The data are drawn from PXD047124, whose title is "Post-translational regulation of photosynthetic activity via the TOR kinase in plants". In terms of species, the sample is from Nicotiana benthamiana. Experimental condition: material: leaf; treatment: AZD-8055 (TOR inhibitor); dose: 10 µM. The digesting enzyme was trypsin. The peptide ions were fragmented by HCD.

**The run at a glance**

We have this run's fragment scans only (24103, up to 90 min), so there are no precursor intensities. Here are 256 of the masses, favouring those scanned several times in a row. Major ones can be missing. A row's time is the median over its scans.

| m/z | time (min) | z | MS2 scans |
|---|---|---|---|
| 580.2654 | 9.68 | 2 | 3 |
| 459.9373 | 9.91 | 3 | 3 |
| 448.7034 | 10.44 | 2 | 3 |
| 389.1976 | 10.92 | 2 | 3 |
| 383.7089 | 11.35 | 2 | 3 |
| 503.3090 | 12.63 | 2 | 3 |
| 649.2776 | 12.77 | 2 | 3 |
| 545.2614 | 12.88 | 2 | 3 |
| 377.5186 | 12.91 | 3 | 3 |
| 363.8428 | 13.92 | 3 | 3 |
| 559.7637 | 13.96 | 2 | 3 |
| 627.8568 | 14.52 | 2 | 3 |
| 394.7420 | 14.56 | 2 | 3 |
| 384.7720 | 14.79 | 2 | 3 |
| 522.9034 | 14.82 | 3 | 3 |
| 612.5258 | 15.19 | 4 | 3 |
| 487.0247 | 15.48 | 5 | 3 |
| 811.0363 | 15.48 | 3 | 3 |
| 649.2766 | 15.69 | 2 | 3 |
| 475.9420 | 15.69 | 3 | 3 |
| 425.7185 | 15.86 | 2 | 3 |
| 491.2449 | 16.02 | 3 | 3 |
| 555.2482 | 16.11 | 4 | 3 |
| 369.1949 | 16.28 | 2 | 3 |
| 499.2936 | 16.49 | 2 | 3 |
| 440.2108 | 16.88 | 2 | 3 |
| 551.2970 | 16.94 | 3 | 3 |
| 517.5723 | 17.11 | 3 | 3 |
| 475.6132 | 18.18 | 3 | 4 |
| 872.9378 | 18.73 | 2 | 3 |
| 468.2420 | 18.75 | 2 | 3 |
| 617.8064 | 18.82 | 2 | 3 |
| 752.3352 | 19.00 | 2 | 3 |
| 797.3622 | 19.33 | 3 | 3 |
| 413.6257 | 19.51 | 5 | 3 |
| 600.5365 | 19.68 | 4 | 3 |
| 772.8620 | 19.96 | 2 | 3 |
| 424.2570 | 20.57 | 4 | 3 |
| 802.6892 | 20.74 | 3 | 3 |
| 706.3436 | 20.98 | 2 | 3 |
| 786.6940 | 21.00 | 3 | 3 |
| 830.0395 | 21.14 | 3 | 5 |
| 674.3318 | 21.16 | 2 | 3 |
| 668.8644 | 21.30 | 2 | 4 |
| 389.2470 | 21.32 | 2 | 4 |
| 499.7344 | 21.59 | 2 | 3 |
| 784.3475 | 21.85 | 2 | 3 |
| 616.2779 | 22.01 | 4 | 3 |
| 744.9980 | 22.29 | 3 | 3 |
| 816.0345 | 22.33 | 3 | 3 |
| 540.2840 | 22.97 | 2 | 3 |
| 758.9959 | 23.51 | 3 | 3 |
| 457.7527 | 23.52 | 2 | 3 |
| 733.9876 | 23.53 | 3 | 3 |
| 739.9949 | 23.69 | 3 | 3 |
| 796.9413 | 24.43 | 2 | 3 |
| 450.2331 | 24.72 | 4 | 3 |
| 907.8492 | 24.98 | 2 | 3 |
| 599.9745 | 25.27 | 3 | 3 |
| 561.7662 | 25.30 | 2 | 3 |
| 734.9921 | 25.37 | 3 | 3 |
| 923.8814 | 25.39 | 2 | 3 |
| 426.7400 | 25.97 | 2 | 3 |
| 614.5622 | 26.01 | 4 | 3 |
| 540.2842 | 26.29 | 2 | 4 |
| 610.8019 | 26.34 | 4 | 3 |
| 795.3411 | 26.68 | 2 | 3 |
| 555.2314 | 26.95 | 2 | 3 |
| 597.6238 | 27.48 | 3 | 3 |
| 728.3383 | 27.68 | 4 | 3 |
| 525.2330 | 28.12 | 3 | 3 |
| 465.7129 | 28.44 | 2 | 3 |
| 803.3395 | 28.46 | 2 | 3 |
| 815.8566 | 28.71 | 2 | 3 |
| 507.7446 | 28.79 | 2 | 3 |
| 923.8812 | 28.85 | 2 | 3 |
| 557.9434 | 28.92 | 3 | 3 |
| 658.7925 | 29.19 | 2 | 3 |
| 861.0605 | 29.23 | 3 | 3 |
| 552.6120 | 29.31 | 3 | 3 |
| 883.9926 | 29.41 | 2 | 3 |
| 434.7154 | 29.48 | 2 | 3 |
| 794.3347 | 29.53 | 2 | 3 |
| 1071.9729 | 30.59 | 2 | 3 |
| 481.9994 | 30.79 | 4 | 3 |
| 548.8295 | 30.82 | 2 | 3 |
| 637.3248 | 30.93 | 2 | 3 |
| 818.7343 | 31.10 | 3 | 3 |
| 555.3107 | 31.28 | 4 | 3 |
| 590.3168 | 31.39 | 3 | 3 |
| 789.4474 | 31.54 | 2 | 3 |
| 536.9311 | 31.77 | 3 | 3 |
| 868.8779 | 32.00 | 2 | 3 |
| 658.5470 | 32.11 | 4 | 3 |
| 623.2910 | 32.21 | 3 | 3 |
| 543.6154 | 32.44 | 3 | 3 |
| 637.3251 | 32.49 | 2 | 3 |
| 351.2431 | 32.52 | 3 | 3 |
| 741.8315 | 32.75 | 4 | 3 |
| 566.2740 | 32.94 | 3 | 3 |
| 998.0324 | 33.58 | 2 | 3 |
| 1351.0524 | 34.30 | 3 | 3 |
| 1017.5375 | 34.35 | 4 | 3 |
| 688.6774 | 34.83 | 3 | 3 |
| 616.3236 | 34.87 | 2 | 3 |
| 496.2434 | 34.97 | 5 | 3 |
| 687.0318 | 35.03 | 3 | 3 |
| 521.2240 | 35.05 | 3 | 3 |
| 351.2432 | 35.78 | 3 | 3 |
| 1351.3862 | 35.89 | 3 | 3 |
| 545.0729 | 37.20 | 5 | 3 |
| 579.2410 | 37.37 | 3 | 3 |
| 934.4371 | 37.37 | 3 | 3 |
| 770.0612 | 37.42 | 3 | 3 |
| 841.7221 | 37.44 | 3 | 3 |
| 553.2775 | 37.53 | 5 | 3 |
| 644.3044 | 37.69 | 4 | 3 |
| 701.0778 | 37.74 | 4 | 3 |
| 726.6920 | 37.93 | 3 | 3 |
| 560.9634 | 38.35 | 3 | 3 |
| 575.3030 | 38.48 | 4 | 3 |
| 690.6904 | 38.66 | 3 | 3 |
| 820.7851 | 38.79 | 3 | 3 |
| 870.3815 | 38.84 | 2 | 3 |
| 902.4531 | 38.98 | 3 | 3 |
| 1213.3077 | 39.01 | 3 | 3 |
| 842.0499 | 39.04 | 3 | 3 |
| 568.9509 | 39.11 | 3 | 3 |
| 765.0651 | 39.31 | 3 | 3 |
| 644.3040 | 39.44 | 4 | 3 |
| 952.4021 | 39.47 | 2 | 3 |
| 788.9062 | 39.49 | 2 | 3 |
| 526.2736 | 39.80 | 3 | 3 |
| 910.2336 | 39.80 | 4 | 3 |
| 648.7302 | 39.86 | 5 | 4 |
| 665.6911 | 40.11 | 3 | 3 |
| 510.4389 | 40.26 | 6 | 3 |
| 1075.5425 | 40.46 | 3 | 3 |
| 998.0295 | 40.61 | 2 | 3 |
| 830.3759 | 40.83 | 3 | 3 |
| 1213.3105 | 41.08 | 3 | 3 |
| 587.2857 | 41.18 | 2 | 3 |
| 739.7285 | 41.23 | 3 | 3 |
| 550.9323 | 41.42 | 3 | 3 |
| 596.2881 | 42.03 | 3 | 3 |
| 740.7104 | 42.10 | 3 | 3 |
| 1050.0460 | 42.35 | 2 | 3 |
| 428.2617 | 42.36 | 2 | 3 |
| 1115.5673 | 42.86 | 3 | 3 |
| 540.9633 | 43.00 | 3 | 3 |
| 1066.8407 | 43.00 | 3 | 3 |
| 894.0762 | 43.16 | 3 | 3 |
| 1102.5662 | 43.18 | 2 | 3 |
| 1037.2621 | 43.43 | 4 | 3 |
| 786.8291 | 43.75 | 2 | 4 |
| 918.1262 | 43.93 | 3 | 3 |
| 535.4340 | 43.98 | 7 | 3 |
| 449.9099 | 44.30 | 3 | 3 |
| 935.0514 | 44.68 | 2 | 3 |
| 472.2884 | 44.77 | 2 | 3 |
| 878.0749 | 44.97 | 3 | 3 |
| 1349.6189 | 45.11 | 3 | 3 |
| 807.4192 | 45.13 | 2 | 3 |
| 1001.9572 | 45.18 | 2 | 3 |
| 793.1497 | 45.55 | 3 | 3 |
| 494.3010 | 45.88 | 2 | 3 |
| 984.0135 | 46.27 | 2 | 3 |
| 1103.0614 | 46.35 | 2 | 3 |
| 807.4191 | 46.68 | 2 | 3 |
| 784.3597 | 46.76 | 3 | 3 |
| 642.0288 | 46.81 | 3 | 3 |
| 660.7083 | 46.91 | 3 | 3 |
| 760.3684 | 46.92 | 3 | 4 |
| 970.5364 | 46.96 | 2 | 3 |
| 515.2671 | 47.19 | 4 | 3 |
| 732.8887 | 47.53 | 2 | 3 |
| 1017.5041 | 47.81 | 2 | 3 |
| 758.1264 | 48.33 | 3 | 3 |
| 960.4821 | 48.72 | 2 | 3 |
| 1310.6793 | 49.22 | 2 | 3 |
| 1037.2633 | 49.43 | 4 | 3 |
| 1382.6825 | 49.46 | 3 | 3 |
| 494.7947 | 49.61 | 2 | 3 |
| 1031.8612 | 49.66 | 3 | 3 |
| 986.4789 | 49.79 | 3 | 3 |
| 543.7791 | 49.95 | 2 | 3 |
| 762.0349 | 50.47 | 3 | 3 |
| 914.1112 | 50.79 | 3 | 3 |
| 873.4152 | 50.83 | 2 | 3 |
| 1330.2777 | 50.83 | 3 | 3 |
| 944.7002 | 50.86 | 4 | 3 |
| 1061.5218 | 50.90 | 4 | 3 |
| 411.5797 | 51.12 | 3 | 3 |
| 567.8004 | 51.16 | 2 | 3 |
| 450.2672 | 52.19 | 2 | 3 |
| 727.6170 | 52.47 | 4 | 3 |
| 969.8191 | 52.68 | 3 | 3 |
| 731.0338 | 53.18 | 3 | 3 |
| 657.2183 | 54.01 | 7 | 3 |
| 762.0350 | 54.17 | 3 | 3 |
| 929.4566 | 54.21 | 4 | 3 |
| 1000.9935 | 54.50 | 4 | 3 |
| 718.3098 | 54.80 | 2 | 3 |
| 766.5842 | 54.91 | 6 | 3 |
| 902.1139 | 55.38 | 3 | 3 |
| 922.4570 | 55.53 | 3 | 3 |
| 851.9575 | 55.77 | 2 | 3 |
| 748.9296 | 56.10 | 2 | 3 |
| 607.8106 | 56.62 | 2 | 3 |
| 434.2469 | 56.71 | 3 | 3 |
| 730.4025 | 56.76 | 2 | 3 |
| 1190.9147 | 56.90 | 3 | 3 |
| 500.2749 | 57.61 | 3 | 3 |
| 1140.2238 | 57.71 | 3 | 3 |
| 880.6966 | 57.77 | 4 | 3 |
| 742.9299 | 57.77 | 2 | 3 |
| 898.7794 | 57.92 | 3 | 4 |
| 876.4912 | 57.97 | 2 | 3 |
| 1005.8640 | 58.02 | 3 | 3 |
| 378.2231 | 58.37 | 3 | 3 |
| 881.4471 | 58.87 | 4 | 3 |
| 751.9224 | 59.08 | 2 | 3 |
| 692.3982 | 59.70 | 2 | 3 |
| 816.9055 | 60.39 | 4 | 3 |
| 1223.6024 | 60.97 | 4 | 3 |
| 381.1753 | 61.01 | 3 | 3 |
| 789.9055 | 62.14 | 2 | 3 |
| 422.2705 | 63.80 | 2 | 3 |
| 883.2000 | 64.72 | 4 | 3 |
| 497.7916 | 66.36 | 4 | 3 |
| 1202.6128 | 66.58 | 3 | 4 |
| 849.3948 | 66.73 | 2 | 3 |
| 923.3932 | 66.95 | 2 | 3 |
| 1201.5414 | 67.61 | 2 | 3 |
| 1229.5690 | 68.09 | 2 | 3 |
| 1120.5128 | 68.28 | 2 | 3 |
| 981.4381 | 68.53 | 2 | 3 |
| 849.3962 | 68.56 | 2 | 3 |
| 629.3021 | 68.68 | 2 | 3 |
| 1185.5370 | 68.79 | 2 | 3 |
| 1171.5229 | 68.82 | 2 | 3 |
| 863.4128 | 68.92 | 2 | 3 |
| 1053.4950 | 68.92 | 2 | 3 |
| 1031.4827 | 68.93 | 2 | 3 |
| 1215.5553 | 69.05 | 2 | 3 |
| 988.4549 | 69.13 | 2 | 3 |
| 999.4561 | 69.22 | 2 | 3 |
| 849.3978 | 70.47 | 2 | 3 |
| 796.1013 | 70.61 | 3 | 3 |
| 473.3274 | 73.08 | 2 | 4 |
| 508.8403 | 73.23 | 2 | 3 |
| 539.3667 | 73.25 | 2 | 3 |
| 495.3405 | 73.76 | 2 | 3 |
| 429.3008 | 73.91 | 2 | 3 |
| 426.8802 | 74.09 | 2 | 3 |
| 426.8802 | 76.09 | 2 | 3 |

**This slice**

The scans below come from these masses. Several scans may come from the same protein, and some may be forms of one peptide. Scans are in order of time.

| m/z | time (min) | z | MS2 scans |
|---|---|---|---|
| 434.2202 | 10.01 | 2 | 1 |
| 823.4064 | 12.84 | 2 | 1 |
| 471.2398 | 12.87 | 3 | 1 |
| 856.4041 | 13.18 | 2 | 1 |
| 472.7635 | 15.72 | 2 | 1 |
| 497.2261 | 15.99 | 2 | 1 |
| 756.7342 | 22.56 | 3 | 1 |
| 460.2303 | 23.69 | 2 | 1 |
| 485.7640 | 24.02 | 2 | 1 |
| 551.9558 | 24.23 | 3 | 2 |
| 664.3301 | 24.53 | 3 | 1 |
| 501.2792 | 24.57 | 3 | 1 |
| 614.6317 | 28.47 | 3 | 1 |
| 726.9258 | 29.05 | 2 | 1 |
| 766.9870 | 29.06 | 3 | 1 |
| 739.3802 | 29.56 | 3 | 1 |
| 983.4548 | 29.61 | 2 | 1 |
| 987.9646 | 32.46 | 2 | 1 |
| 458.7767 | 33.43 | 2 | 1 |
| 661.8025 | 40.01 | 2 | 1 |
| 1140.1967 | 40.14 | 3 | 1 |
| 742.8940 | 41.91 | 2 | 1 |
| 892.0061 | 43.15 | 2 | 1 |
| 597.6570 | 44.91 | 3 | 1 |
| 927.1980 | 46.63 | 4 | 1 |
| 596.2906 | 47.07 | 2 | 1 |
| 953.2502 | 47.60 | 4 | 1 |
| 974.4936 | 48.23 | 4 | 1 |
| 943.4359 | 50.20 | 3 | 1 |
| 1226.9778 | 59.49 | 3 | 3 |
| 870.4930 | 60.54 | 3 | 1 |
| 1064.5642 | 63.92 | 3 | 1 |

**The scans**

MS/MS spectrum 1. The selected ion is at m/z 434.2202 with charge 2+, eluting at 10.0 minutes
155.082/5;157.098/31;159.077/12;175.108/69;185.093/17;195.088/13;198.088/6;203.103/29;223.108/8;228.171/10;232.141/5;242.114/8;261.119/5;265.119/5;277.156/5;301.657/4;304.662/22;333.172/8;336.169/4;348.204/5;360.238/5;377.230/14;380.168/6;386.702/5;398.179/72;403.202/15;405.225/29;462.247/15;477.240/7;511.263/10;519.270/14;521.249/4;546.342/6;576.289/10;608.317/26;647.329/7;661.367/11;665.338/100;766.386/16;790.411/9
Ions assigned: 261.119 y4, 398.179 y5 +H, 511.263 y6 +I, 608.317 y7 +P, 304.662 y7 2+, 665.338 y8 +G, 333.172 y8 2+, 766.386 y9 +T, 203.103 b2 +TT, 185.093 b2-H2O, 242.114 b3-H2O, 175.108 a2, 155.082 int GP, 159.077 int TG, 195.088 int HG, 348.204 int PIH, 405.225 int GPIH, 462.247 int PIHGG, 519.270 int PIHGGG
Shortlist:
* TTGPIHGGGA | 99%

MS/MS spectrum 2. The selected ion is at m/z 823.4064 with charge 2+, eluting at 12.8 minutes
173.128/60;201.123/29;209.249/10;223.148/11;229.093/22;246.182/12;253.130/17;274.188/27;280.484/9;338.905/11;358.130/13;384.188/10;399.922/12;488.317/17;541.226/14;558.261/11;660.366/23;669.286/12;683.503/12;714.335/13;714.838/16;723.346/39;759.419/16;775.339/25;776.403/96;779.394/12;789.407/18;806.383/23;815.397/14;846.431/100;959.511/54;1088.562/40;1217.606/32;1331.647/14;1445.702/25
Ions assigned: 246.182 y2 +VK, 488.317 y4 +NK, 660.366 y6 +GD, 789.407 y7 +E, 846.431 y8 +G, 959.511 y9 +L, 1088.562 y10 +E, 1217.606 y11 +E, 1331.647 y12 +N, 1445.702 y13 +N, 723.346 y13 2+, 201.123 b2 +SI, 558.261 b5 +NNE, 714.335 y13-H2O 2+, 714.838 y13-NH3 2+, 541.226 b5-NH3, 669.286 b6-H2O, 173.128 a2, 229.093 int NN
Shortlist:
* SINNEELGEGDNKVK | 99%

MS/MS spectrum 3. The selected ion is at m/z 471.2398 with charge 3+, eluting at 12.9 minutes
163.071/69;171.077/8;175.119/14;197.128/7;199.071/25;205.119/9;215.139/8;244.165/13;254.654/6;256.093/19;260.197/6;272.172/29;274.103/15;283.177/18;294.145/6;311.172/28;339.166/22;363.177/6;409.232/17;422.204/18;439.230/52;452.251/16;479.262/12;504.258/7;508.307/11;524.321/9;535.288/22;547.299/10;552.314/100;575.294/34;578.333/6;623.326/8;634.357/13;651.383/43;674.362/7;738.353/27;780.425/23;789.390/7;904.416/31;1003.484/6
Ions assigned: 175.119 y1 +R, 272.172 y2 +P, 409.232 y3 +H, 205.119 y3 2+, 254.654 y4 2+ +V, 623.326 y5 +D, 738.353 y6 +D, 504.258 b4, 575.294 b5 +A, 674.362 b6 +V, 789.390 b7 +D, 904.416 b8 +D, 1003.484 b9 +V, 547.299 a5
Shortlist:
* RPYSAVDDVHPR | 99%

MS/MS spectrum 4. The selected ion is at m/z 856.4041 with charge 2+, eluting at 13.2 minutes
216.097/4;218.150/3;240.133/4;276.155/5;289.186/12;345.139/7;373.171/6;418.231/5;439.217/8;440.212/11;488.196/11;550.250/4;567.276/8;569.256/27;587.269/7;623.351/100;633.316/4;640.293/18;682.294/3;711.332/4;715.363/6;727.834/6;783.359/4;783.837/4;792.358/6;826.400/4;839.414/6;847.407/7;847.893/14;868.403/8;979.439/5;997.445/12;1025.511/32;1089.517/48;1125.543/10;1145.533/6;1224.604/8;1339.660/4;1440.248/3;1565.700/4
Ions assigned: 276.155 y2 +EK, 439.217 y3 +Y, 567.276 y4 +Q, 682.294 y5 +D, 868.403 y7 +SV, 997.445 y8 +E, 1125.543 y9 +K, 1224.604 y10 +V, 727.834 y12 2+ +DD, 792.358 y13 2+ +E, 373.171 b3 +KED, 488.196 b4 +D, 587.269 b5 +V, 715.363 b6 +K, 1145.533 b10, 1565.700 b13 +QYE, 783.359 b13 2+, 550.250 y4-NH3, 979.439 y8-H2O, 783.837 y13-NH3 2+, 240.133 b2-H2O, 569.256 b5-H2O, 826.400 b7-H2O, 847.407 precursor-H2O 2+, 847.893 precursor-NH3 2+
Shortlist:
* KEDDVKESVDQYEK | 99%

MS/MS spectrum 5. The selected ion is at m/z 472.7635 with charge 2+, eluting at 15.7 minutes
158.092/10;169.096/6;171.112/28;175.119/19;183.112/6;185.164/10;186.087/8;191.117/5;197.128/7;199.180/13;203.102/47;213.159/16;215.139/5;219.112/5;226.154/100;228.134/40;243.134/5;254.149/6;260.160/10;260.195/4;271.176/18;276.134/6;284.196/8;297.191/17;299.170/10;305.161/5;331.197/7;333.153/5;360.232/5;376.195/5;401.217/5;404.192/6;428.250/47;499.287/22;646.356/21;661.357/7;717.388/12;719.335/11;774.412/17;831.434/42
Ions assigned: 203.102 y2 +PS, 331.197 y3 +K, 428.250 y4 +P, 499.287 y5 +A, 646.356 y6 +F, 717.388 y7 +A, 774.412 y8 +G, 831.434 y9 +G, 171.112 b2 +LG, 228.134 b3 +G, 299.170 b4 +A, 271.176 a4, 169.096 int AP, 186.087 int GGA, 191.117 int AF-CO, 219.112 int AF, 226.154 int PK, 276.134 int GAF, 297.191 int APK, 333.153 int GGAF
Shortlist:
* LGGAFAPKPS | 99%

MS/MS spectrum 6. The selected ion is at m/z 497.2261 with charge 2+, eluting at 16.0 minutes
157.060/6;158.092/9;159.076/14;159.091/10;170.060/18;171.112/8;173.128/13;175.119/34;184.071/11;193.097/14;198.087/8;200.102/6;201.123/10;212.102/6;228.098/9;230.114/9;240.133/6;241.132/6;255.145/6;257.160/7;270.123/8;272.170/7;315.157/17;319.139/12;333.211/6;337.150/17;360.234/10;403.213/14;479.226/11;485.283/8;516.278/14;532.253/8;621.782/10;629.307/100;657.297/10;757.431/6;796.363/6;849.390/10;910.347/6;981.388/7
Ions assigned: 175.119 y1 +R, 272.170 y2 +P, 403.213 y3 +M, 532.253 y4 +E, 629.307 y5 +P, 315.157 y5 2+, 849.390 y7 +GY, 158.092 y1-NH3, 255.145 y2-NH3, 184.071 b3-H2O
Shortlist:
* GSGYPEMPR | 99%

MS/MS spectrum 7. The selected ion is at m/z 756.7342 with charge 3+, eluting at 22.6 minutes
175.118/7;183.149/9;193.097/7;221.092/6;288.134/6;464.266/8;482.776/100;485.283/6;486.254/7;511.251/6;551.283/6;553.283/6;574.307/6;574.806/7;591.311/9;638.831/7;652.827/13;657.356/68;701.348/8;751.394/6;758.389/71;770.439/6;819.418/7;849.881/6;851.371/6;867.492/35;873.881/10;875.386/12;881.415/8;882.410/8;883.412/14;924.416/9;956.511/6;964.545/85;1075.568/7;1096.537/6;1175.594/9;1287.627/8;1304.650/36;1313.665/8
Ions assigned: 657.356 y6, 770.439 y7 +I, 867.492 y8 +P, 964.545 y9 +P, 482.776 y9 2+, 1313.665 y12 +GYQ(deam), 486.254 b4, 1175.594 b10, 1304.650 b11 +Q(deam), 652.827 b11 2+, 701.348 b12 2+ +P, 1075.568 y10-H2O, 819.418 y15-NH3 2+, 1287.627 b11-NH3, 193.097 int GY-CO, 221.092 int GY, 511.251 int PADQV, 591.311 int PPIPAD
Shortlist:
* KELDKNNIGYQ(deam)PPIPADQVK | 70%
* KELDKN(deam)NIGYQPPIPADQVK | 10%
* KELDKNN(deam)IGYQPPIPADQVK | 10%
The site of the modification is ambiguous.

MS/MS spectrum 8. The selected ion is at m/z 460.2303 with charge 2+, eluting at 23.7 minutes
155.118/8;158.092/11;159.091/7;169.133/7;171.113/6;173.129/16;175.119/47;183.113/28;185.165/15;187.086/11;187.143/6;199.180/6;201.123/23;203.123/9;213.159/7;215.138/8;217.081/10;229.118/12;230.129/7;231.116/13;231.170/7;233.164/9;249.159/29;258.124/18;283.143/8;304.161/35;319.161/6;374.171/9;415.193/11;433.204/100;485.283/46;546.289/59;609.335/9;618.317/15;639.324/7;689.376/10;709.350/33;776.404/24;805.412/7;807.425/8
Ions assigned: 175.119 y1 +R, 304.161 y2 +E, 433.204 y3 +E, 546.289 y4 +I, 709.350 y5 +Y, 374.171 b3 +(pyro)-QVY, 158.092 y1-NH3, 415.193 y3-H2O, 183.113 a2
Shortlist:
* (pyro)-QVYIEER | 90%

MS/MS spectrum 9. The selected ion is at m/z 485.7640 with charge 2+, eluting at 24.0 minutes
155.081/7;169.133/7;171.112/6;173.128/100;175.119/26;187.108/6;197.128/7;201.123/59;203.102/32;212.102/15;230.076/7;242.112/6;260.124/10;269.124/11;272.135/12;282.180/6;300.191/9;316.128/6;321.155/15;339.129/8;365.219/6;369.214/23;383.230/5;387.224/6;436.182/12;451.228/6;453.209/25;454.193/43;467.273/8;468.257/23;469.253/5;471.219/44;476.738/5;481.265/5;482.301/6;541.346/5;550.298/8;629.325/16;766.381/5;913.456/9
Ions assigned: 203.102 y2 +PS, 260.124 y3 +G, 471.219 y5 +PN, 201.123 b2 +TV, 300.191 b3 +V, 387.224 b4 +S, 242.112 y3-H2O, 453.209 y5-H2O, 454.193 y5-NH3, 282.180 b3-H2O, 369.214 b4-H2O, 482.301 b5-H2O, 173.128 a2, 155.081 int GP, 187.108 int VS, 212.102 int PN, 269.124 int PNG
Shortlist:
* TVVSIPNGPS | 99%

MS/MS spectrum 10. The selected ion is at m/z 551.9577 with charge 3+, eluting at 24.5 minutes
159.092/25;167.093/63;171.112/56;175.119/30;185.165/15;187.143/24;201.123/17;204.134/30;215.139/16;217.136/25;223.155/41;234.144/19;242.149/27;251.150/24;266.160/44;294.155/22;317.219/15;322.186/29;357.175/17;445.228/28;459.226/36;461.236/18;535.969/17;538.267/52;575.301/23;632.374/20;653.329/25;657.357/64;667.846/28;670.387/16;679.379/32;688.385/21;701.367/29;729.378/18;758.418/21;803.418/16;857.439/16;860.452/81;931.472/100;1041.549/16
Ions assigned: 657.357 y6
Shortlist:
* NNIGYQPPIPADQVK | 60%

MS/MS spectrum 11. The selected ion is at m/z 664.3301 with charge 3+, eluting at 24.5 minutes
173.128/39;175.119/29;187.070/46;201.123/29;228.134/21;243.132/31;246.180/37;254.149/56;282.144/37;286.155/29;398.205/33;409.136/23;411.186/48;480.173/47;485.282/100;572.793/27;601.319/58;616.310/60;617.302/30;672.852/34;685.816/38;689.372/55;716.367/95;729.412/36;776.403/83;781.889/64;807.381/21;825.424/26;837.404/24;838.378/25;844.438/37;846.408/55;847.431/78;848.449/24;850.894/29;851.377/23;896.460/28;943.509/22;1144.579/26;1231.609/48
Ions assigned: 246.180 y2 +VK, 601.319 y5 +PEE, 729.412 y6 +K, 844.438 y7 +D, 943.509 y8 +V, 1144.579 y10 +SN, 572.793 y10 2+, 1231.609 y11 +S, 616.310 y11 2+, 672.852 y12 2+ +L, 716.367 y13 2+ +S, 781.889 y14 2+ +M, 846.408 y15 2+ +E, 187.070 b2 +EG, 837.404 y15-H2O 2+, 282.144 b3-H2O, 411.186 b4-H2O, 173.128 int SL-CO, 201.123 int SL, 243.132 int IE
Shortlist:
* EGIEMSLSSNVDKPEEVK | 90%

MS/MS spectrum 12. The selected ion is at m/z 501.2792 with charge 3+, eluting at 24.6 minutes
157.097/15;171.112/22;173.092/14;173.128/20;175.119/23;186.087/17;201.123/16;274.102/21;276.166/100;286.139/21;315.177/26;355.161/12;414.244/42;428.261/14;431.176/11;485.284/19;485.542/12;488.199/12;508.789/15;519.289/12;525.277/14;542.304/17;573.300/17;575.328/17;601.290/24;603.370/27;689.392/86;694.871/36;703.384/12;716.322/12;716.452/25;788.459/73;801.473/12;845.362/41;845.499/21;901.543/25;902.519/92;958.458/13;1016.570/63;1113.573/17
Ions assigned: 175.119 y1 +R, 276.166 y2 +T, 519.289 y4 +KD, 689.392 y6 +GL, 788.459 y7 +V, 901.543 y8 +I, 1016.570 y9 +D, 508.789 y9 2+, 694.871 y13 2+, 171.112 b2 +IG, 286.139 b3 +D, 157.097 int VG, 173.128 int TV-CO, 201.123 int TV, 274.102 int GDT, 431.176 int DTVD
Shortlist:
* IGDTVDIVGLKDTR | 99%

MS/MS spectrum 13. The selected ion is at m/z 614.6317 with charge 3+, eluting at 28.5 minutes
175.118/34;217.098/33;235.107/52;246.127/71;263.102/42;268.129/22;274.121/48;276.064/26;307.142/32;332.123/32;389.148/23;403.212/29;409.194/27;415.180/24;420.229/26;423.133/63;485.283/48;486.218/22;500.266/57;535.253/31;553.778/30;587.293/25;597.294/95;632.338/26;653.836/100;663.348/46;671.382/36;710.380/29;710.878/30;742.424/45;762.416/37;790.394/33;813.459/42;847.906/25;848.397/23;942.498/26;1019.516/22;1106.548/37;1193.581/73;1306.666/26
Ions assigned: 307.142 y2 +C(cam)K, 420.229 y3 +L, 535.253 y4 +D, 268.129 y4 2+, 663.348 y5 +K, 762.416 y6 +V, 1019.516 y8 +EQ, 1106.548 y9 +S, 553.778 y9 2+, 1193.581 y10 +S, 597.294 y10 2+, 1306.666 y11 +L, 653.836 y11 2+, 710.380 y12 2+ +L, 790.394 y13 2+ +C(cam), 847.906 y14 2+ +D, 263.102 b2 +FD, 423.133 b3 +C(cam), 235.107 a2, 246.127 int C(cam)L-CO, 274.121 int C(cam)L, 276.064 int DC(cam), 389.148 int DC(cam)L, 710.878 y12 2+ iso1
Shortlist:
* FDC(cam)LLSSEQVKDLC(cam)K | 99%

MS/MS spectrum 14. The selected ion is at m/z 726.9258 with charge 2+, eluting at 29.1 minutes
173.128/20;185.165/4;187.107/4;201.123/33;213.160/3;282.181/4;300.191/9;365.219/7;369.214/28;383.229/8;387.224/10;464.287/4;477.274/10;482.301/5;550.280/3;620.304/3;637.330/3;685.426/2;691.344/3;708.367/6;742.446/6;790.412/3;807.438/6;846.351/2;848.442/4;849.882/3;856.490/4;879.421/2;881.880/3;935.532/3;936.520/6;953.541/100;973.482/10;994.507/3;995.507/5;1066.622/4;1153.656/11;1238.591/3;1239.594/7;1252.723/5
Against scan 9, the neutral mass is about 482.32 Da heavier. Recurring here: that scan's b2, b3 and b4. Shifted by that mass: scan 9's y2 to 685.426 (y7 here), y3 to 742.446 (y8 here), y5 to 953.541 (y10 here).
Ions assigned: 685.426 y7, 742.446 y8 +G, 856.490 y9 +N, 953.541 y10 +P, 477.274 y10 2+, 1066.622 y11 +I, 1153.656 y12 +S, 1252.723 y13 +V, 201.123 b2 +TV, 300.191 b3 +V, 387.224 b4 +S, 935.532 y10-H2O, 936.520 y10-NH3, 282.181 b3-H2O, 369.214 b4-H2O, 482.301 b5-H2O, 848.442 b9-NH3, 173.128 a2, 187.107 int VS
Shortlist:
* TVVSIPNGPSALAVK | 99%

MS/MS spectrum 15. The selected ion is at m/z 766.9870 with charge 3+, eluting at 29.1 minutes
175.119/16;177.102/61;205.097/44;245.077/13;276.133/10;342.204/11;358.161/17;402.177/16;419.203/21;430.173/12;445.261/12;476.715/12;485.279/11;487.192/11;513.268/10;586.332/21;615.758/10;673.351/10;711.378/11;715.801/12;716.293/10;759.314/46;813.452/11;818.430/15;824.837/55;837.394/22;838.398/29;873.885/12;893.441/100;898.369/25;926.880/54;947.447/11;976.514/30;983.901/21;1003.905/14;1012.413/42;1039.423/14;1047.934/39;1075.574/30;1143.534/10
Ions assigned: 175.119 y1 +R, 445.261 y3 +RN, 837.394 y7, 419.203 y7 2+, 476.715 y8 2+ +D, 615.758 y10 2+ +YD, 715.801 y12 2+ +AE, 759.314 y13 2+ +S, 824.837 y14 2+ +M, 898.369 y15 2+ +F, 926.880 y16 2+ +G, 983.901 y17 2+ +N, 1012.413 y18 2+ +G, 1047.934 y19 2+ +A, 205.097 b2 +GF, 276.133 b3 +A, 1003.905 y18-NH3 2+, 1039.423 y19-NH3 2+, 430.173 b5-NH3, 487.192 b6-NH3, 177.102 a2
Shortlist:
* GFAGNGFMSAEYDDGGYDRNR | 99%

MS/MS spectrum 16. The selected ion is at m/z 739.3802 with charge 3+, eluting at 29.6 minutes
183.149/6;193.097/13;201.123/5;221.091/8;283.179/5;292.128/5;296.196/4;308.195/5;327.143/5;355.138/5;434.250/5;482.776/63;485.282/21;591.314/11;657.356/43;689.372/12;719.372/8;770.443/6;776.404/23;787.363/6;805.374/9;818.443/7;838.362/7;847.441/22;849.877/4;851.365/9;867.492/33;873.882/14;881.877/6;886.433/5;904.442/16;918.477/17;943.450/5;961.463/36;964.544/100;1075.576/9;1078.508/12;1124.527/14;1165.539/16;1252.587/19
Ions assigned: 657.356 y6, 770.443 y7 +L, 867.492 y8 +P, 434.250 y8 2+, 964.544 y9 +P, 482.776 y9 2+, 805.374 b7, 904.442 b8 +V, 961.463 b9 +G, 1124.527 b10 +Y, 1252.587 b11 +Q, 1075.576 y10-NH3, 787.363 b7-H2O, 886.433 b8-H2O, 943.450 b9-H2O, 193.097 int GY-CO, 221.091 int GY, 292.128 int YQ, 308.195 int PPL, 591.314 int PPLPAD
Shortlist:
* KELDMTSVGYQPPLPADQVK | 90%

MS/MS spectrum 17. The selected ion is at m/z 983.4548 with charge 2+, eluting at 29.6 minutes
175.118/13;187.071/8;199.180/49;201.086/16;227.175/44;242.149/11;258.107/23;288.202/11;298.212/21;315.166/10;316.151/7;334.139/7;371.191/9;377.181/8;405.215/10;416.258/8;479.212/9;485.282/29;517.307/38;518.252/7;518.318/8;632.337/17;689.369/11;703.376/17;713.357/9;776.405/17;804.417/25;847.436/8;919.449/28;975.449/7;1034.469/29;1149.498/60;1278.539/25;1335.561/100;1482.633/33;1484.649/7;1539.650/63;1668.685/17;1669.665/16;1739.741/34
Ions assigned: 175.118 y1 +R, 288.202 y2 +L, 416.258 y3 +Q, 517.307 y4 +T, 632.337 y5 +D, 703.376 y6 +A, 804.417 y7 +T, 919.449 y8 +D, 1034.469 y9 +D, 1149.498 y10 +D, 1278.539 y11 +E, 1335.561 y12 +G, 1482.633 y13 +F, 1539.650 y14 +G, 1668.685 y15 +E, 1739.741 y16 +A, 227.175 b2 +LI, 298.212 b3 +A, 199.180 a2, 187.071 int EG, 201.086 int AE, 242.149 int QL, 258.107 int AEG, 334.139 int EGF, 371.191 int IAEG
Shortlist:
* LIAEGFGEDDDTADTQLR | 99%

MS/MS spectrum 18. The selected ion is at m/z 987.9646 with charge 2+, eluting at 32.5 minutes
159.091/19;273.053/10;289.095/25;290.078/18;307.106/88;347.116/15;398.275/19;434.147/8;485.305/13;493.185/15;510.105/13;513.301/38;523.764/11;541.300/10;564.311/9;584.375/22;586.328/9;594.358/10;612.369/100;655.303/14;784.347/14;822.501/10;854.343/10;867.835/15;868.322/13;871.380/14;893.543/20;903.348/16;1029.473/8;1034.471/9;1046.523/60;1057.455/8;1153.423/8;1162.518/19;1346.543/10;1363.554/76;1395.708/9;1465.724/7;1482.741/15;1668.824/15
Ions assigned: 307.106 y2 +C(cam)Q, 493.185 y3 +W, 1153.423 y10, 1363.554 y12 +PL, 513.301 b5, 612.369 b6 +V, 822.501 b8 +PL, 893.543 b9 +A, 1395.708 b14, 1482.741 b15 +S, 1668.824 b16 +W, 289.095 y2-H2O, 290.078 y2-NH3, 594.358 b6-H2O, 1465.724 b15-NH3, 485.305 a5, 584.375 a6, 347.116 int WC(cam), 398.275 int KGLV, 434.147 int SWC(cam), 159.091 immonium W
Shortlist:
* VDKGLVPLAGSNDESWC(cam)Q | 90%

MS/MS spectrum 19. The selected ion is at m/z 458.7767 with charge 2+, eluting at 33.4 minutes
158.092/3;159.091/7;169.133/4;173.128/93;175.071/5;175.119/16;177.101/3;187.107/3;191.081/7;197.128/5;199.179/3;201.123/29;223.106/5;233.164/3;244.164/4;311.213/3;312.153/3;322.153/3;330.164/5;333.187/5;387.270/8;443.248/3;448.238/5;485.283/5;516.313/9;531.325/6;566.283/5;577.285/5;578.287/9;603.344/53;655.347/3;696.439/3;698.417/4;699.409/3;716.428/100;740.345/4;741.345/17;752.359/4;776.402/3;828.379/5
Ions assigned: 175.119 y1 +R, 387.270 y3 +IV, 603.344 y5 +DT, 716.428 y6 +L, 201.123 b2 +SI, 158.092 y1-NH3, 698.417 y6-H2O, 173.128 a2, 312.153 int LDT-H2O, 330.164 int LDT, 443.248 int ILDT
Shortlist:
* SILDTIVR | 60%

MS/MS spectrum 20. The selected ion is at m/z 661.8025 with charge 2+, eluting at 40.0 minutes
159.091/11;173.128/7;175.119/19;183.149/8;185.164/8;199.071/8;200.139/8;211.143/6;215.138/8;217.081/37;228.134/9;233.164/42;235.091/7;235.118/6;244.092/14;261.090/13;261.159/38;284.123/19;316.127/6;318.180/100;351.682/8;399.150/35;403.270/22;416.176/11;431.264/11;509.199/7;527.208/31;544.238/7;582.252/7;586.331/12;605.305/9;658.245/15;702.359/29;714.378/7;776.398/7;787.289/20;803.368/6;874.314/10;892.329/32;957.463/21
Ions assigned: 235.091 y2 +ES, 892.329 y8, 261.159 b2 +IF, 318.180 b3 +G, 431.264 b4 +L, 714.378 b7 +PGE, 957.463 b9 +DQ, 217.081 y2-H2O, 874.314 y8-H2O, 233.164 a2, 403.270 a4, 183.149 int LP-CO, 211.143 int LP, 244.092 int DQ, 261.090 int ME, 284.123 int PGE, 399.150 int PGED, 527.208 int PGEDQ, 658.245 int PGEDQM
Shortlist:
* IFGLPGEDQMES | 99%

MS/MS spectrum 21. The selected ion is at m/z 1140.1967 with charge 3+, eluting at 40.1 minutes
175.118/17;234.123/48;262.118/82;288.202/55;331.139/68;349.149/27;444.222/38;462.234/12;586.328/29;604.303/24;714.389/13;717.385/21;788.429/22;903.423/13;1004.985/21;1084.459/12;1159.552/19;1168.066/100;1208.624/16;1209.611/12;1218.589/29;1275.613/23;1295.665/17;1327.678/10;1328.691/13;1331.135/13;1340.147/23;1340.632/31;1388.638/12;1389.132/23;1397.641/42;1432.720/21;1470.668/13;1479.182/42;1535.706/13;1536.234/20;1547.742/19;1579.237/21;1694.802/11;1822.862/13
Ions assigned: 175.118 y1 +R, 288.202 y2 +I, 604.303 y6, 717.385 y7 +L, 788.429 y8 +A, 1208.624 y12, 1295.665 y13 +S, 1432.720 y14 +H, 1547.742 y15 +D, 1694.802 y16 +F, 1822.862 y17 +Q, 1004.985 y19 2+ +SV, 1168.066 y22 2+ +PTQ, 1218.589 y23 2+ +T, 1275.613 y24 2+ +N, 1340.147 y25 2+ +E, 1397.641 y26 2+ +D, 1479.182 y27 2+ +Y, 1535.706 y28 2+ +L, 1579.237 y29 2+ +S, 262.118 b2 +NF, 349.149 b3 +S, 462.234 b4 +L, 1084.459 b9, 903.423 y17-NH3 2+, 1159.552 y22-NH3 2+, 1331.135 y25-H2O 2+, 1388.638 y26-H2O 2+, 1389.132 y26-NH3 2+, 1470.668 y27-NH3 2+, 331.139 b3-H2O, 444.222 b4-H2O, 234.123 a2
Shortlist:
* NFSLYDENTPTQSVQFDHSGSYLALGGSDIR | 99%

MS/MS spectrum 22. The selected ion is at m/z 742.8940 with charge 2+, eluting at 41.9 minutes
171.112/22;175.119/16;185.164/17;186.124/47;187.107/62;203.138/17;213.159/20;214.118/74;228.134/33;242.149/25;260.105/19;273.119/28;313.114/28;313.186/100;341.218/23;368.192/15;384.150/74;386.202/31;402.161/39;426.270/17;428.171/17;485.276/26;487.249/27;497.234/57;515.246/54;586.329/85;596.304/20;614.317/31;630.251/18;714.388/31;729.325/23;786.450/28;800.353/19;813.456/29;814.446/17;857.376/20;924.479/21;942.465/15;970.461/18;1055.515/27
Ions assigned: 203.138 y2 +LA, 214.118 b2 +NV, 313.186 b3 +V, 426.270 b4 +L, 924.479 b10, 1055.515 b11 +M, 242.149 y3-H2O, 186.124 a2, 228.134 int VAG, 341.218 int VAGL
Shortlist:
* NVVLPTGGDAMVAGLA | 90%

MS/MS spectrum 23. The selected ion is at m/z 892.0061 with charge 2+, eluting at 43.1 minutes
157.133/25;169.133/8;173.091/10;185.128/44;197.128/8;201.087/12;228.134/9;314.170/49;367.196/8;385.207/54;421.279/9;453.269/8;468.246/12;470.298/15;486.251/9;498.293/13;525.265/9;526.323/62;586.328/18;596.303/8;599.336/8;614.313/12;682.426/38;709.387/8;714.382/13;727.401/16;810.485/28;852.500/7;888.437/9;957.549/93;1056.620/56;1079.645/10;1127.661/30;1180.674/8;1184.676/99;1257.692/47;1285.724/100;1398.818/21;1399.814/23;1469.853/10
Ions assigned: 526.323 y5, 682.426 y6 +R, 810.485 y7 +Q, 957.549 y8 +F, 1056.620 y9 +V, 1127.661 y10 +A, 1184.676 y11 +G, 1285.724 y12 +T, 1398.818 y13 +L, 1469.853 y14 +A, 185.128 b2 +AL, 314.170 b3 +E, 385.207 b4 +A, 498.293 b5 +L, 599.336 b6 +T, 727.401 b8 +GA, 1257.692 b12, 367.196 b4-H2O, 709.387 b8-H2O, 157.133 a2, 470.298 a5, 173.091 int EA-CO, 201.087 int EA, 228.134 int GAV, 421.279 int PPLI, 1399.814 y13 iso1
Shortlist:
* ALEALTGAVFQRPPLIS | 99%

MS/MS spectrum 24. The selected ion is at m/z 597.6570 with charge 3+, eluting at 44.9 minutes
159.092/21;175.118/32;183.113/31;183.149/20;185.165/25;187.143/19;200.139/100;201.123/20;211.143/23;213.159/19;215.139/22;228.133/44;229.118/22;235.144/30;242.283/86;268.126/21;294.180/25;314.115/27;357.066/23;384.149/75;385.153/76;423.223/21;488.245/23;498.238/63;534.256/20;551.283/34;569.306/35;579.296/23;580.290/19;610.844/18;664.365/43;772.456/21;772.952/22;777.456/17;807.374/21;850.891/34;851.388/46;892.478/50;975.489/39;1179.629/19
Ions assigned: 294.180 y2 +FK, 423.223 y3 +E, 551.283 y4 +Q, 664.365 y5 +L, 777.456 y6 +I, 892.478 y7 +D, 1179.629 y10 +SSL, 228.133 b2 +NL, 534.256 y4-NH3, 200.139 a2
Shortlist:
* NLPSTVSSLDILQEFK | 99%

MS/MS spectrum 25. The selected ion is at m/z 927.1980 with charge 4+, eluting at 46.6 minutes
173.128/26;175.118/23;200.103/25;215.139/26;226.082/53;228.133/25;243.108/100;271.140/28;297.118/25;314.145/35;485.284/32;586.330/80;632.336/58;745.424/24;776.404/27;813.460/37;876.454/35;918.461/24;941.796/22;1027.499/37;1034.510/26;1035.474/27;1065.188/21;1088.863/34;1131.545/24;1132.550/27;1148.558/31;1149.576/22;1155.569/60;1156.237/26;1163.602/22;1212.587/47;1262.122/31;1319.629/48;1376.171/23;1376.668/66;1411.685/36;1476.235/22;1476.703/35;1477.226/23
Ions assigned: 876.454 y15 2+, 1212.587 y21 2+, 1262.122 y22 2+ +V, 1319.629 y23 2+ +D, 1376.171 y24 2+ +L, 1476.235 y26 2+ +EA, 1027.499 y27 3+ +E, 1065.188 y28 3+ +L, 1088.863 y29 3+ +A, 1131.545 y30 3+ +Q, 243.108 b2 +NQ, 314.145 b3 +A, 1411.685 b13, 226.082 b2-NH3, 297.118 b3-NH3, 200.103 int QA, 271.140 int AQA, 1376.668 y24 2+ iso1
Shortlist:
* NQAQALEEALDVEDLEADKRPEDLMLSYVSGEK | 90%

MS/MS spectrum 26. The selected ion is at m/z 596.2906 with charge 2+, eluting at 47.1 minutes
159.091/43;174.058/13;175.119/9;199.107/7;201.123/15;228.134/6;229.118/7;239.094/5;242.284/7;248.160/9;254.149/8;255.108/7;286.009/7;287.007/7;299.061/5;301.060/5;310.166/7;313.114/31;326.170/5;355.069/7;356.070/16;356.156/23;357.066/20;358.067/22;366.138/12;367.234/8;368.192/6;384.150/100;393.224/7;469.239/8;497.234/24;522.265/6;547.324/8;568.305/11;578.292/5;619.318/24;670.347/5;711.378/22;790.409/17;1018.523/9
Ions assigned: 248.160 y2 +TK, 547.324 y4 +WI, 790.409 y6 +DQ, 1018.523 y8 +DL, 174.058 b1 +(ac)-M, 159.091 immonium W
Shortlist:
* (ac)-MDLDQWITK | 98%

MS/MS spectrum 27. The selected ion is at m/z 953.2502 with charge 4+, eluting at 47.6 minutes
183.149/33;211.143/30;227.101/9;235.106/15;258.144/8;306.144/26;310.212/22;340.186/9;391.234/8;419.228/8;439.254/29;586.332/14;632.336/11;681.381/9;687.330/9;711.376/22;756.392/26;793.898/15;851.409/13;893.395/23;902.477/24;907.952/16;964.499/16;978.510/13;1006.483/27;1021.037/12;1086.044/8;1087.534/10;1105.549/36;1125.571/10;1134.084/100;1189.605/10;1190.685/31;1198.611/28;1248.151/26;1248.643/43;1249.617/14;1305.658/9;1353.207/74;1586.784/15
Ions assigned: 632.336 y11 2+, 1586.784 y14 +GEH, 793.898 y14 2+, 851.409 y15 2+ +D, 907.952 y16 2+ +L, 964.499 y17 2+ +L, 1021.037 y18 2+ +I, 1134.084 y20 2+ +PE, 756.392 y20 3+, 1198.611 y21 2+ +E, 1353.207 y24 2+ +PIV, 902.477 y24 3+, 235.106 b2 +YA, 306.144 b3 +A, 419.228 b4 +I, 893.395 b9, 1006.483 b10 +L, 1105.549 b11 +V, 258.144 y2-NH3, 1125.571 y20-NH3 2+, 1087.534 b11-H2O, 391.234 a4, 183.149 int PI-CO, 211.143 int PI, 227.101 int EP, 310.212 int LVP, 340.186 int PEI, 439.254 int PIVE, 681.381 int PEILLD
Shortlist:
* YAAISQDSGLVPIVEPEILLDGEHGIDRTFEVAQK | 90%

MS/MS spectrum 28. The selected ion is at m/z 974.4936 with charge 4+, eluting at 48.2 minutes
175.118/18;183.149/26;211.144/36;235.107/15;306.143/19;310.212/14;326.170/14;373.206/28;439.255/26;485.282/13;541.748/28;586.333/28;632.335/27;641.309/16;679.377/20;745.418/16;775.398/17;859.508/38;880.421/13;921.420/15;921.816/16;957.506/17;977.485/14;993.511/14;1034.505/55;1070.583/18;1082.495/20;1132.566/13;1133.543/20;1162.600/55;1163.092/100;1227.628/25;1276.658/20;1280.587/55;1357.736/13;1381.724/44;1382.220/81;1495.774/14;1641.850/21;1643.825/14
Ions assigned: 880.421 y15 2+, 993.511 y17 2+ +LL, 1163.092 y20 2+ +PEI, 1227.628 y21 2+ +E, 1382.220 y24 2+ +PIV, 921.816 y24 3+, 235.107 b2 +YA, 306.143 b3 +A, 1132.566 b11, 310.212 int LVP, 326.170 int VEP, 439.255 int PIVE
Shortlist:
* YAAISQDNGLVPIVEPEILLDGEHNIDRTFEVAQ(deam)K | 30%
* YAAISQDNGLVPIVEPEILLDGEHN(deam)IDRTFEVAQK | 15%
The site of the modification is ambiguous.

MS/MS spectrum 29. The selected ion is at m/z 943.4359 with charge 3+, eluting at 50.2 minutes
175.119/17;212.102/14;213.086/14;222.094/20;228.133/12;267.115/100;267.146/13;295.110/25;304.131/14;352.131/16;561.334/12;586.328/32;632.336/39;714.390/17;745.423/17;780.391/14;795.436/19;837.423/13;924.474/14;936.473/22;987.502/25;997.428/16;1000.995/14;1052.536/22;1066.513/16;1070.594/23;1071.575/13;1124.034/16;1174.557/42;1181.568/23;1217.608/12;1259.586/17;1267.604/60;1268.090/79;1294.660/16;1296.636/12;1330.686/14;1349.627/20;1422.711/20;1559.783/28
Ions assigned: 175.119 y1 +R, 561.334 y5, 795.436 y7 +AY, 924.474 y8 +E, 1052.536 y9 +Q, 1181.568 y10 +E, 1294.660 y11 +L, 1422.711 y12 +Q, 1559.783 y13 +H, 780.391 y13 2+, 936.473 y16 2+ +AQI, 1000.995 y17 2+ +E, 1066.513 y18 2+ +M, 1124.034 y19 2+ +D, 1174.557 y20 2+ +T, 1267.604 y22 2+ +GE, 295.110 b2 +MY, 352.131 b3 +G, 267.115 a2
Shortlist:
* MYGETDMEAQIHQLEQEAYSSVLR | 99%

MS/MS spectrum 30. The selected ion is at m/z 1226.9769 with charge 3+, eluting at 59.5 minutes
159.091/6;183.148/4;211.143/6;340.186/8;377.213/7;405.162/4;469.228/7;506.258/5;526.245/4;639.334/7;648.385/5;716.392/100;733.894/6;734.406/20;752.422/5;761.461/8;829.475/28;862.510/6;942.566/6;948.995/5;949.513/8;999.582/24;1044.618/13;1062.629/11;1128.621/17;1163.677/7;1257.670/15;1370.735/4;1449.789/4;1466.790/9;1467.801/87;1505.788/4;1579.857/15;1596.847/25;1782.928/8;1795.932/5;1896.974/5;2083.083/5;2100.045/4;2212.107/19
Ions assigned: 377.213 y3 +TTR, 506.258 y4 +E, 716.392 y6 +PL, 829.475 y7 +L, 942.566 y8 +L, 999.582 y9 +G, 1128.621 y10 +E, 1257.670 y11 +E, 1370.735 y12 +L, 1467.801 y13 +P, 734.406 y13 2+, 1596.847 y14 +E, 1782.928 y15 +W, 2100.045 y18 +TDT, 648.385 b6, 761.461 b7 +I, 862.510 b8 +T, 1062.629 b10 +SI, 1163.677 b11 +T, 1466.790 b14 +STD, 733.894 b14 2+, 1579.857 b15 +I, 1795.932 b17 +TD, 1896.974 b18 +T, 948.995 b18 2+, 2083.083 b19 +W, 2212.107 b20 +E, 1449.789 y13-H2O, 1044.618 b10-H2O, 183.148 int PL-CO, 211.143 int PL, 340.186 int EPL, 405.162 int TSTD, 469.228 int EPLE, 639.334 int PLEEGL, 159.091 immonium W
Shortlist:
* IVGLHQITSITSTDITDTWEPLEEGLLPLETTR | 99%

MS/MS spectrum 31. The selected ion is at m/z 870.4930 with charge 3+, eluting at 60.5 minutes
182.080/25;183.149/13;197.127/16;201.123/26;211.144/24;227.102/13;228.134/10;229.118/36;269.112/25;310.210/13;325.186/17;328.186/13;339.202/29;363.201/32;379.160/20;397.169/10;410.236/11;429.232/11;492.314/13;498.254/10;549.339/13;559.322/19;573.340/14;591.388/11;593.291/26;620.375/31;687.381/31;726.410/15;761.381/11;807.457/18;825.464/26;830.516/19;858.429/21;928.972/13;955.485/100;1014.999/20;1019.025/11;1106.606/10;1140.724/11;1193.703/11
Ions assigned: 182.080 y1 +Y, 269.112 y2 +S, 397.169 y3 +Q, 593.291 y5 +PV, 761.381 y7 +PA, 858.429 y8 +P, 955.485 y9 +P, 229.118 b2 +DL, 328.186 b3 +V, 429.232 b4 +T, 825.464 b8, 379.160 y3-H2O, 498.254 b5-H2O, 807.457 b8-H2O, 201.123 a2, 183.149 int PL-CO, 197.127 int VP, 211.144 int PL, 228.134 int VQ, 310.210 int PLV, 325.186 int PVQ, 339.202 int PLQ, 363.201 int PPPA, 410.236 int APLQ, 492.314 int PLAPL, 549.339 int PLQPL, 559.322 int PPPAPV, 573.340 int PLPPPA, 591.388 int PLVPLA, 620.375 int PLAPLQ
Shortlist:
* DLVTSPLVPLAPLQPLPPPAPVQSY | 99%

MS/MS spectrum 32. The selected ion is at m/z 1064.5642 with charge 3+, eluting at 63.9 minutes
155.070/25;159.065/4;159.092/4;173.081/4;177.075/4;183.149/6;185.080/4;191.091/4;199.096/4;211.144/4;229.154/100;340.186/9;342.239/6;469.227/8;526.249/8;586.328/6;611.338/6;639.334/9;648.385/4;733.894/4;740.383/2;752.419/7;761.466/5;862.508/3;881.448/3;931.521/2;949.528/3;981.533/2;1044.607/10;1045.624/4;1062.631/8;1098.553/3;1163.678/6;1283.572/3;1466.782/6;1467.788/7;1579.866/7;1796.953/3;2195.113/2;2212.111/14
Against scan 30, the neutral mass is about 487.24 Da lighter. Shared peaks include scan 30's b7, b8, b10, b11, b14, b14 2+, b15 and b20. Moved by the same mass: that scan's y6 to 229.154 (y2 here), y7 to 342.239 (y3 here).
Ions assigned: 229.154 y2 +PL, 342.239 y3 +L, 648.385 b6, 761.466 b7 +I, 862.508 b8 +T, 1062.631 b10 +SI, 1163.678 b11 +T, 1466.782 b14 +STD, 733.894 b14 2+, 1579.866 b15 +I, 2212.111 b20, 211.144 y2-H2O, 752.419 y7-H2O, 340.186 int EPL, 469.227 int EPLE, 526.249 int PLEEG, 639.334 int PLEEGL, 159.092 immonium W, 1467.788 b14 iso1
Shortlist:
* IVGLHQITSITSTDITDTWEPLEEGLLPL | 90%

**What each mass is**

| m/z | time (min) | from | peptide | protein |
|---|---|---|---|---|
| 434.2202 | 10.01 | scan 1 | TTGPIHGGGA | Ribonuclease P protein subunit p25-like protein isoform X1 (A0A1U7YQU3) |
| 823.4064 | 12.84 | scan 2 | SINNEELGEGDNKVK | Heterogeneous nuclear ribonucleoprotein R-like isoform X1 (A0A1U7X9H0) |
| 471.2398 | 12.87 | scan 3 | RPYSAVDDVHPR | Heterogeneous nuclear ribonucleoprotein R-like isoform X1 (A0A1U7X9H0) |
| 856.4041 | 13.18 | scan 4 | KEDDVKESVDQYEK | Heterogeneous nuclear ribonucleoprotein R-like isoform X1 (A0A1U7X9H0) |
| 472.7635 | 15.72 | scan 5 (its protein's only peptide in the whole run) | LGGAFAPKPS | 40S ribosomal protein S4 (A0A1U7Y472) (rests on one peptide) |
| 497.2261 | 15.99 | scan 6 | GSGYPEMPR | Heterogeneous nuclear ribonucleoprotein R-like isoform X1 (A0A1U7X9H0) |
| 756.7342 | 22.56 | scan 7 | KELDKNNIGYQ(deam)PPIPADQVK (site uncertain) | a variant or close relative of Ribonuclease P protein subunit p25-like protein isoform X1 (A0A1U7YQU3) |
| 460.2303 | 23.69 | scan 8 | (pyro)-QVYIEER | Nuclear transport factor 2 (A0AC58TT18) |
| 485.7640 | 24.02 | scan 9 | TVVSIPNGPS | Fructose-bisphosphate aldolase (A0A1U7XN34) |
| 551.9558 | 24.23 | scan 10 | NNIGYQPPIPADQVK (uncertain) | a variant or close relative of Ribonuclease P protein subunit p25-like protein isoform X1 (A0A1U7YQU3), if the peptide is right |
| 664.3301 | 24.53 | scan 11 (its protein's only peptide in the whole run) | EGIEMSLSSNVDKPEEVK | BRISC and BRCA1-A complex member 2 (A0A1U7UN34) (rests on one peptide) |
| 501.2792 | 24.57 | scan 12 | IGDTVDIVGLKDTR | TUFA |
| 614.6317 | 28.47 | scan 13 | FDC(cam)LLSSEQVKDLC(cam)K | Uncharacterized protein LOC104229847 isoform X1 (A0A1U7WQK8) |
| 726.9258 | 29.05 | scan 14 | TVVSIPNGPSALAVK | Fructose-bisphosphate aldolase (A0A1U7XN34) |
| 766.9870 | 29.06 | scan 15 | GFAGNGFMSAEYDDGGYDRNR | Ribonuclease P protein subunit p25-like protein isoform X1 (A0A1U7YQU3) |
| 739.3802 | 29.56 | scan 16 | KELDMTSVGYQPPLPADQVK | Ribonuclease P protein subunit p25-like protein isoform X1 (A0A1U7YQU3) |
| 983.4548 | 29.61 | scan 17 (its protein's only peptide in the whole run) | LIAEGFGEDDDTADTQLR | AP-4 complex subunit epsilon (A0A1U7X3G4) (rests on one peptide) |
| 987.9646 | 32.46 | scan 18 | VDKGLVPLAGSNDESWC(cam)Q | Fructose-bisphosphate aldolase (A0A1U7XN34) |
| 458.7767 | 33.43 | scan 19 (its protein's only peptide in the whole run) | SILDTIVR (uncertain) | BTB/POZ domain-containing protein NPY2-like (A0A1U7WPF1), if the peptide is right (rests on one peptide) |
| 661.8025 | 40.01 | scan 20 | IFGLPGEDQMES | Pre-mRNA-processing factor 19 (A0A1U7WF77) |
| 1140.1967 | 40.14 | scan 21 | NFSLYDENTPTQSVQFDHSGSYLALGGSDIR | Pre-mRNA-processing factor 19 (A0A1U7WF77) |
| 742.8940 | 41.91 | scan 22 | NVVLPTGGDAMVAGLA | H/ACA ribonucleoprotein complex subunit 4-like (A0A1S4C2X0) |
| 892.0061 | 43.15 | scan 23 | ALEALTGAVFQRPPLIS | H/ACA ribonucleoprotein complex subunit 4-like (A0A1S4C2X0) |
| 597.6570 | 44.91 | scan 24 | NLPSTVSSLDILQEFK | Nuclear transport factor 2 (A0AC58TT18) |
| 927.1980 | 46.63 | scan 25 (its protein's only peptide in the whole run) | NQAQALEEALDVEDLEADKRPEDLMLSYVSGEK | TIF3A1 (rests on one peptide) |
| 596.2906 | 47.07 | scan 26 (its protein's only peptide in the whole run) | (ac)-MDLDQWITK | Serine/threonine-protein phosphatase (A0A1U7XZA1) (rests on one peptide) |
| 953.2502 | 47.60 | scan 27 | YAAISQDSGLVPIVEPEILLDGEHGIDRTFEVAQK | a variant or close relative of Fructose-bisphosphate aldolase (A0A1U7XN34) |
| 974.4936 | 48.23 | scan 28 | YAAISQDNGLVPIVEPEILLDGEHNIDRTFEVAQ(deam)K (only a guess) | Fructose-bisphosphate aldolase (A0A1U7XN34), if the peptide is right |
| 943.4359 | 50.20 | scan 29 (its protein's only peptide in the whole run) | MYGETDMEAQIHQLEQEAYSSVLR | Uncharacterized protein LOC104242570 isoform X1 (A0A1U7XYF4) (rests on one peptide) |
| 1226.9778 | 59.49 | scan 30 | IVGLHQITSITSTDITDTWEPLEEGLLPLETTR | Ribonuclease P protein subunit p25-like protein isoform X1 (A0A1U7YQU3) |
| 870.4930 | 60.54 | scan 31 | DLVTSPLVPLAPLQPLPPPAPVQSY | Uncharacterized protein LOC104229847 isoform X1 (A0A1U7WQK8) |
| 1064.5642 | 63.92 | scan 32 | IVGLHQITSITSTDITDTWEPLEEGLLPL | Ribonuclease P protein subunit p25-like protein isoform X1 (A0A1U7YQU3) |

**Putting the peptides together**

- Scans 1, 7, 15, 16, 30 and 32: 6 peptides of Ribonuclease P protein subunit p25-like protein isoform X1 (LOC104247320, A0A1U7YQU3, Nicotiana sylvestris) or of its close relatives. Scan 10 may belong here too.
- Scans 2, 3, 4 and 6: 4 peptides of Heterogeneous nuclear ribonucleoprotein R-like isoform X1 (LOC104231744, A0A1U7X9H0, Nicotiana sylvestris). These scans cover residues 84-97, 445-459, 607-615 and 657-668 of its 788 residues.
- Scans 8 and 24: 2 peptides of Nuclear transport factor 2 (LOC107783662, A0AC58TT18, Nicotiana tabacum). These scans cover residues 344-359 and 407-413 of its 460 residues.
- Scans 9, 14, 18 and 27: 4 peptides of Fructose-bisphosphate aldolase (LOC104238386, A0A1U7XN34, Nicotiana sylvestris) or of its close relatives. Scan 28 may belong here too.
- Scans 13 and 31: 2 peptides of Uncharacterized protein LOC104229847 isoform X1 (LOC104229847, A0A1U7WQK8, Nicotiana sylvestris). These scans cover residues 391-405 and 487-511 of its 684 residues.
- Scans 20 and 21: 2 peptides of Pre-mRNA-processing factor 19 (LOC104225737, A0A1U7WF77, Nicotiana sylvestris). These scans cover residues 431-461 and 510-521 of its 521 residues.
- Scans 22 and 23: 2 peptides of H/ACA ribonucleoprotein complex subunit 4-like (LOC107814582, A0A1S4C2X0, Nicotiana tabacum). These scans cover residues 178-194 and 421-436 of its 601 residues.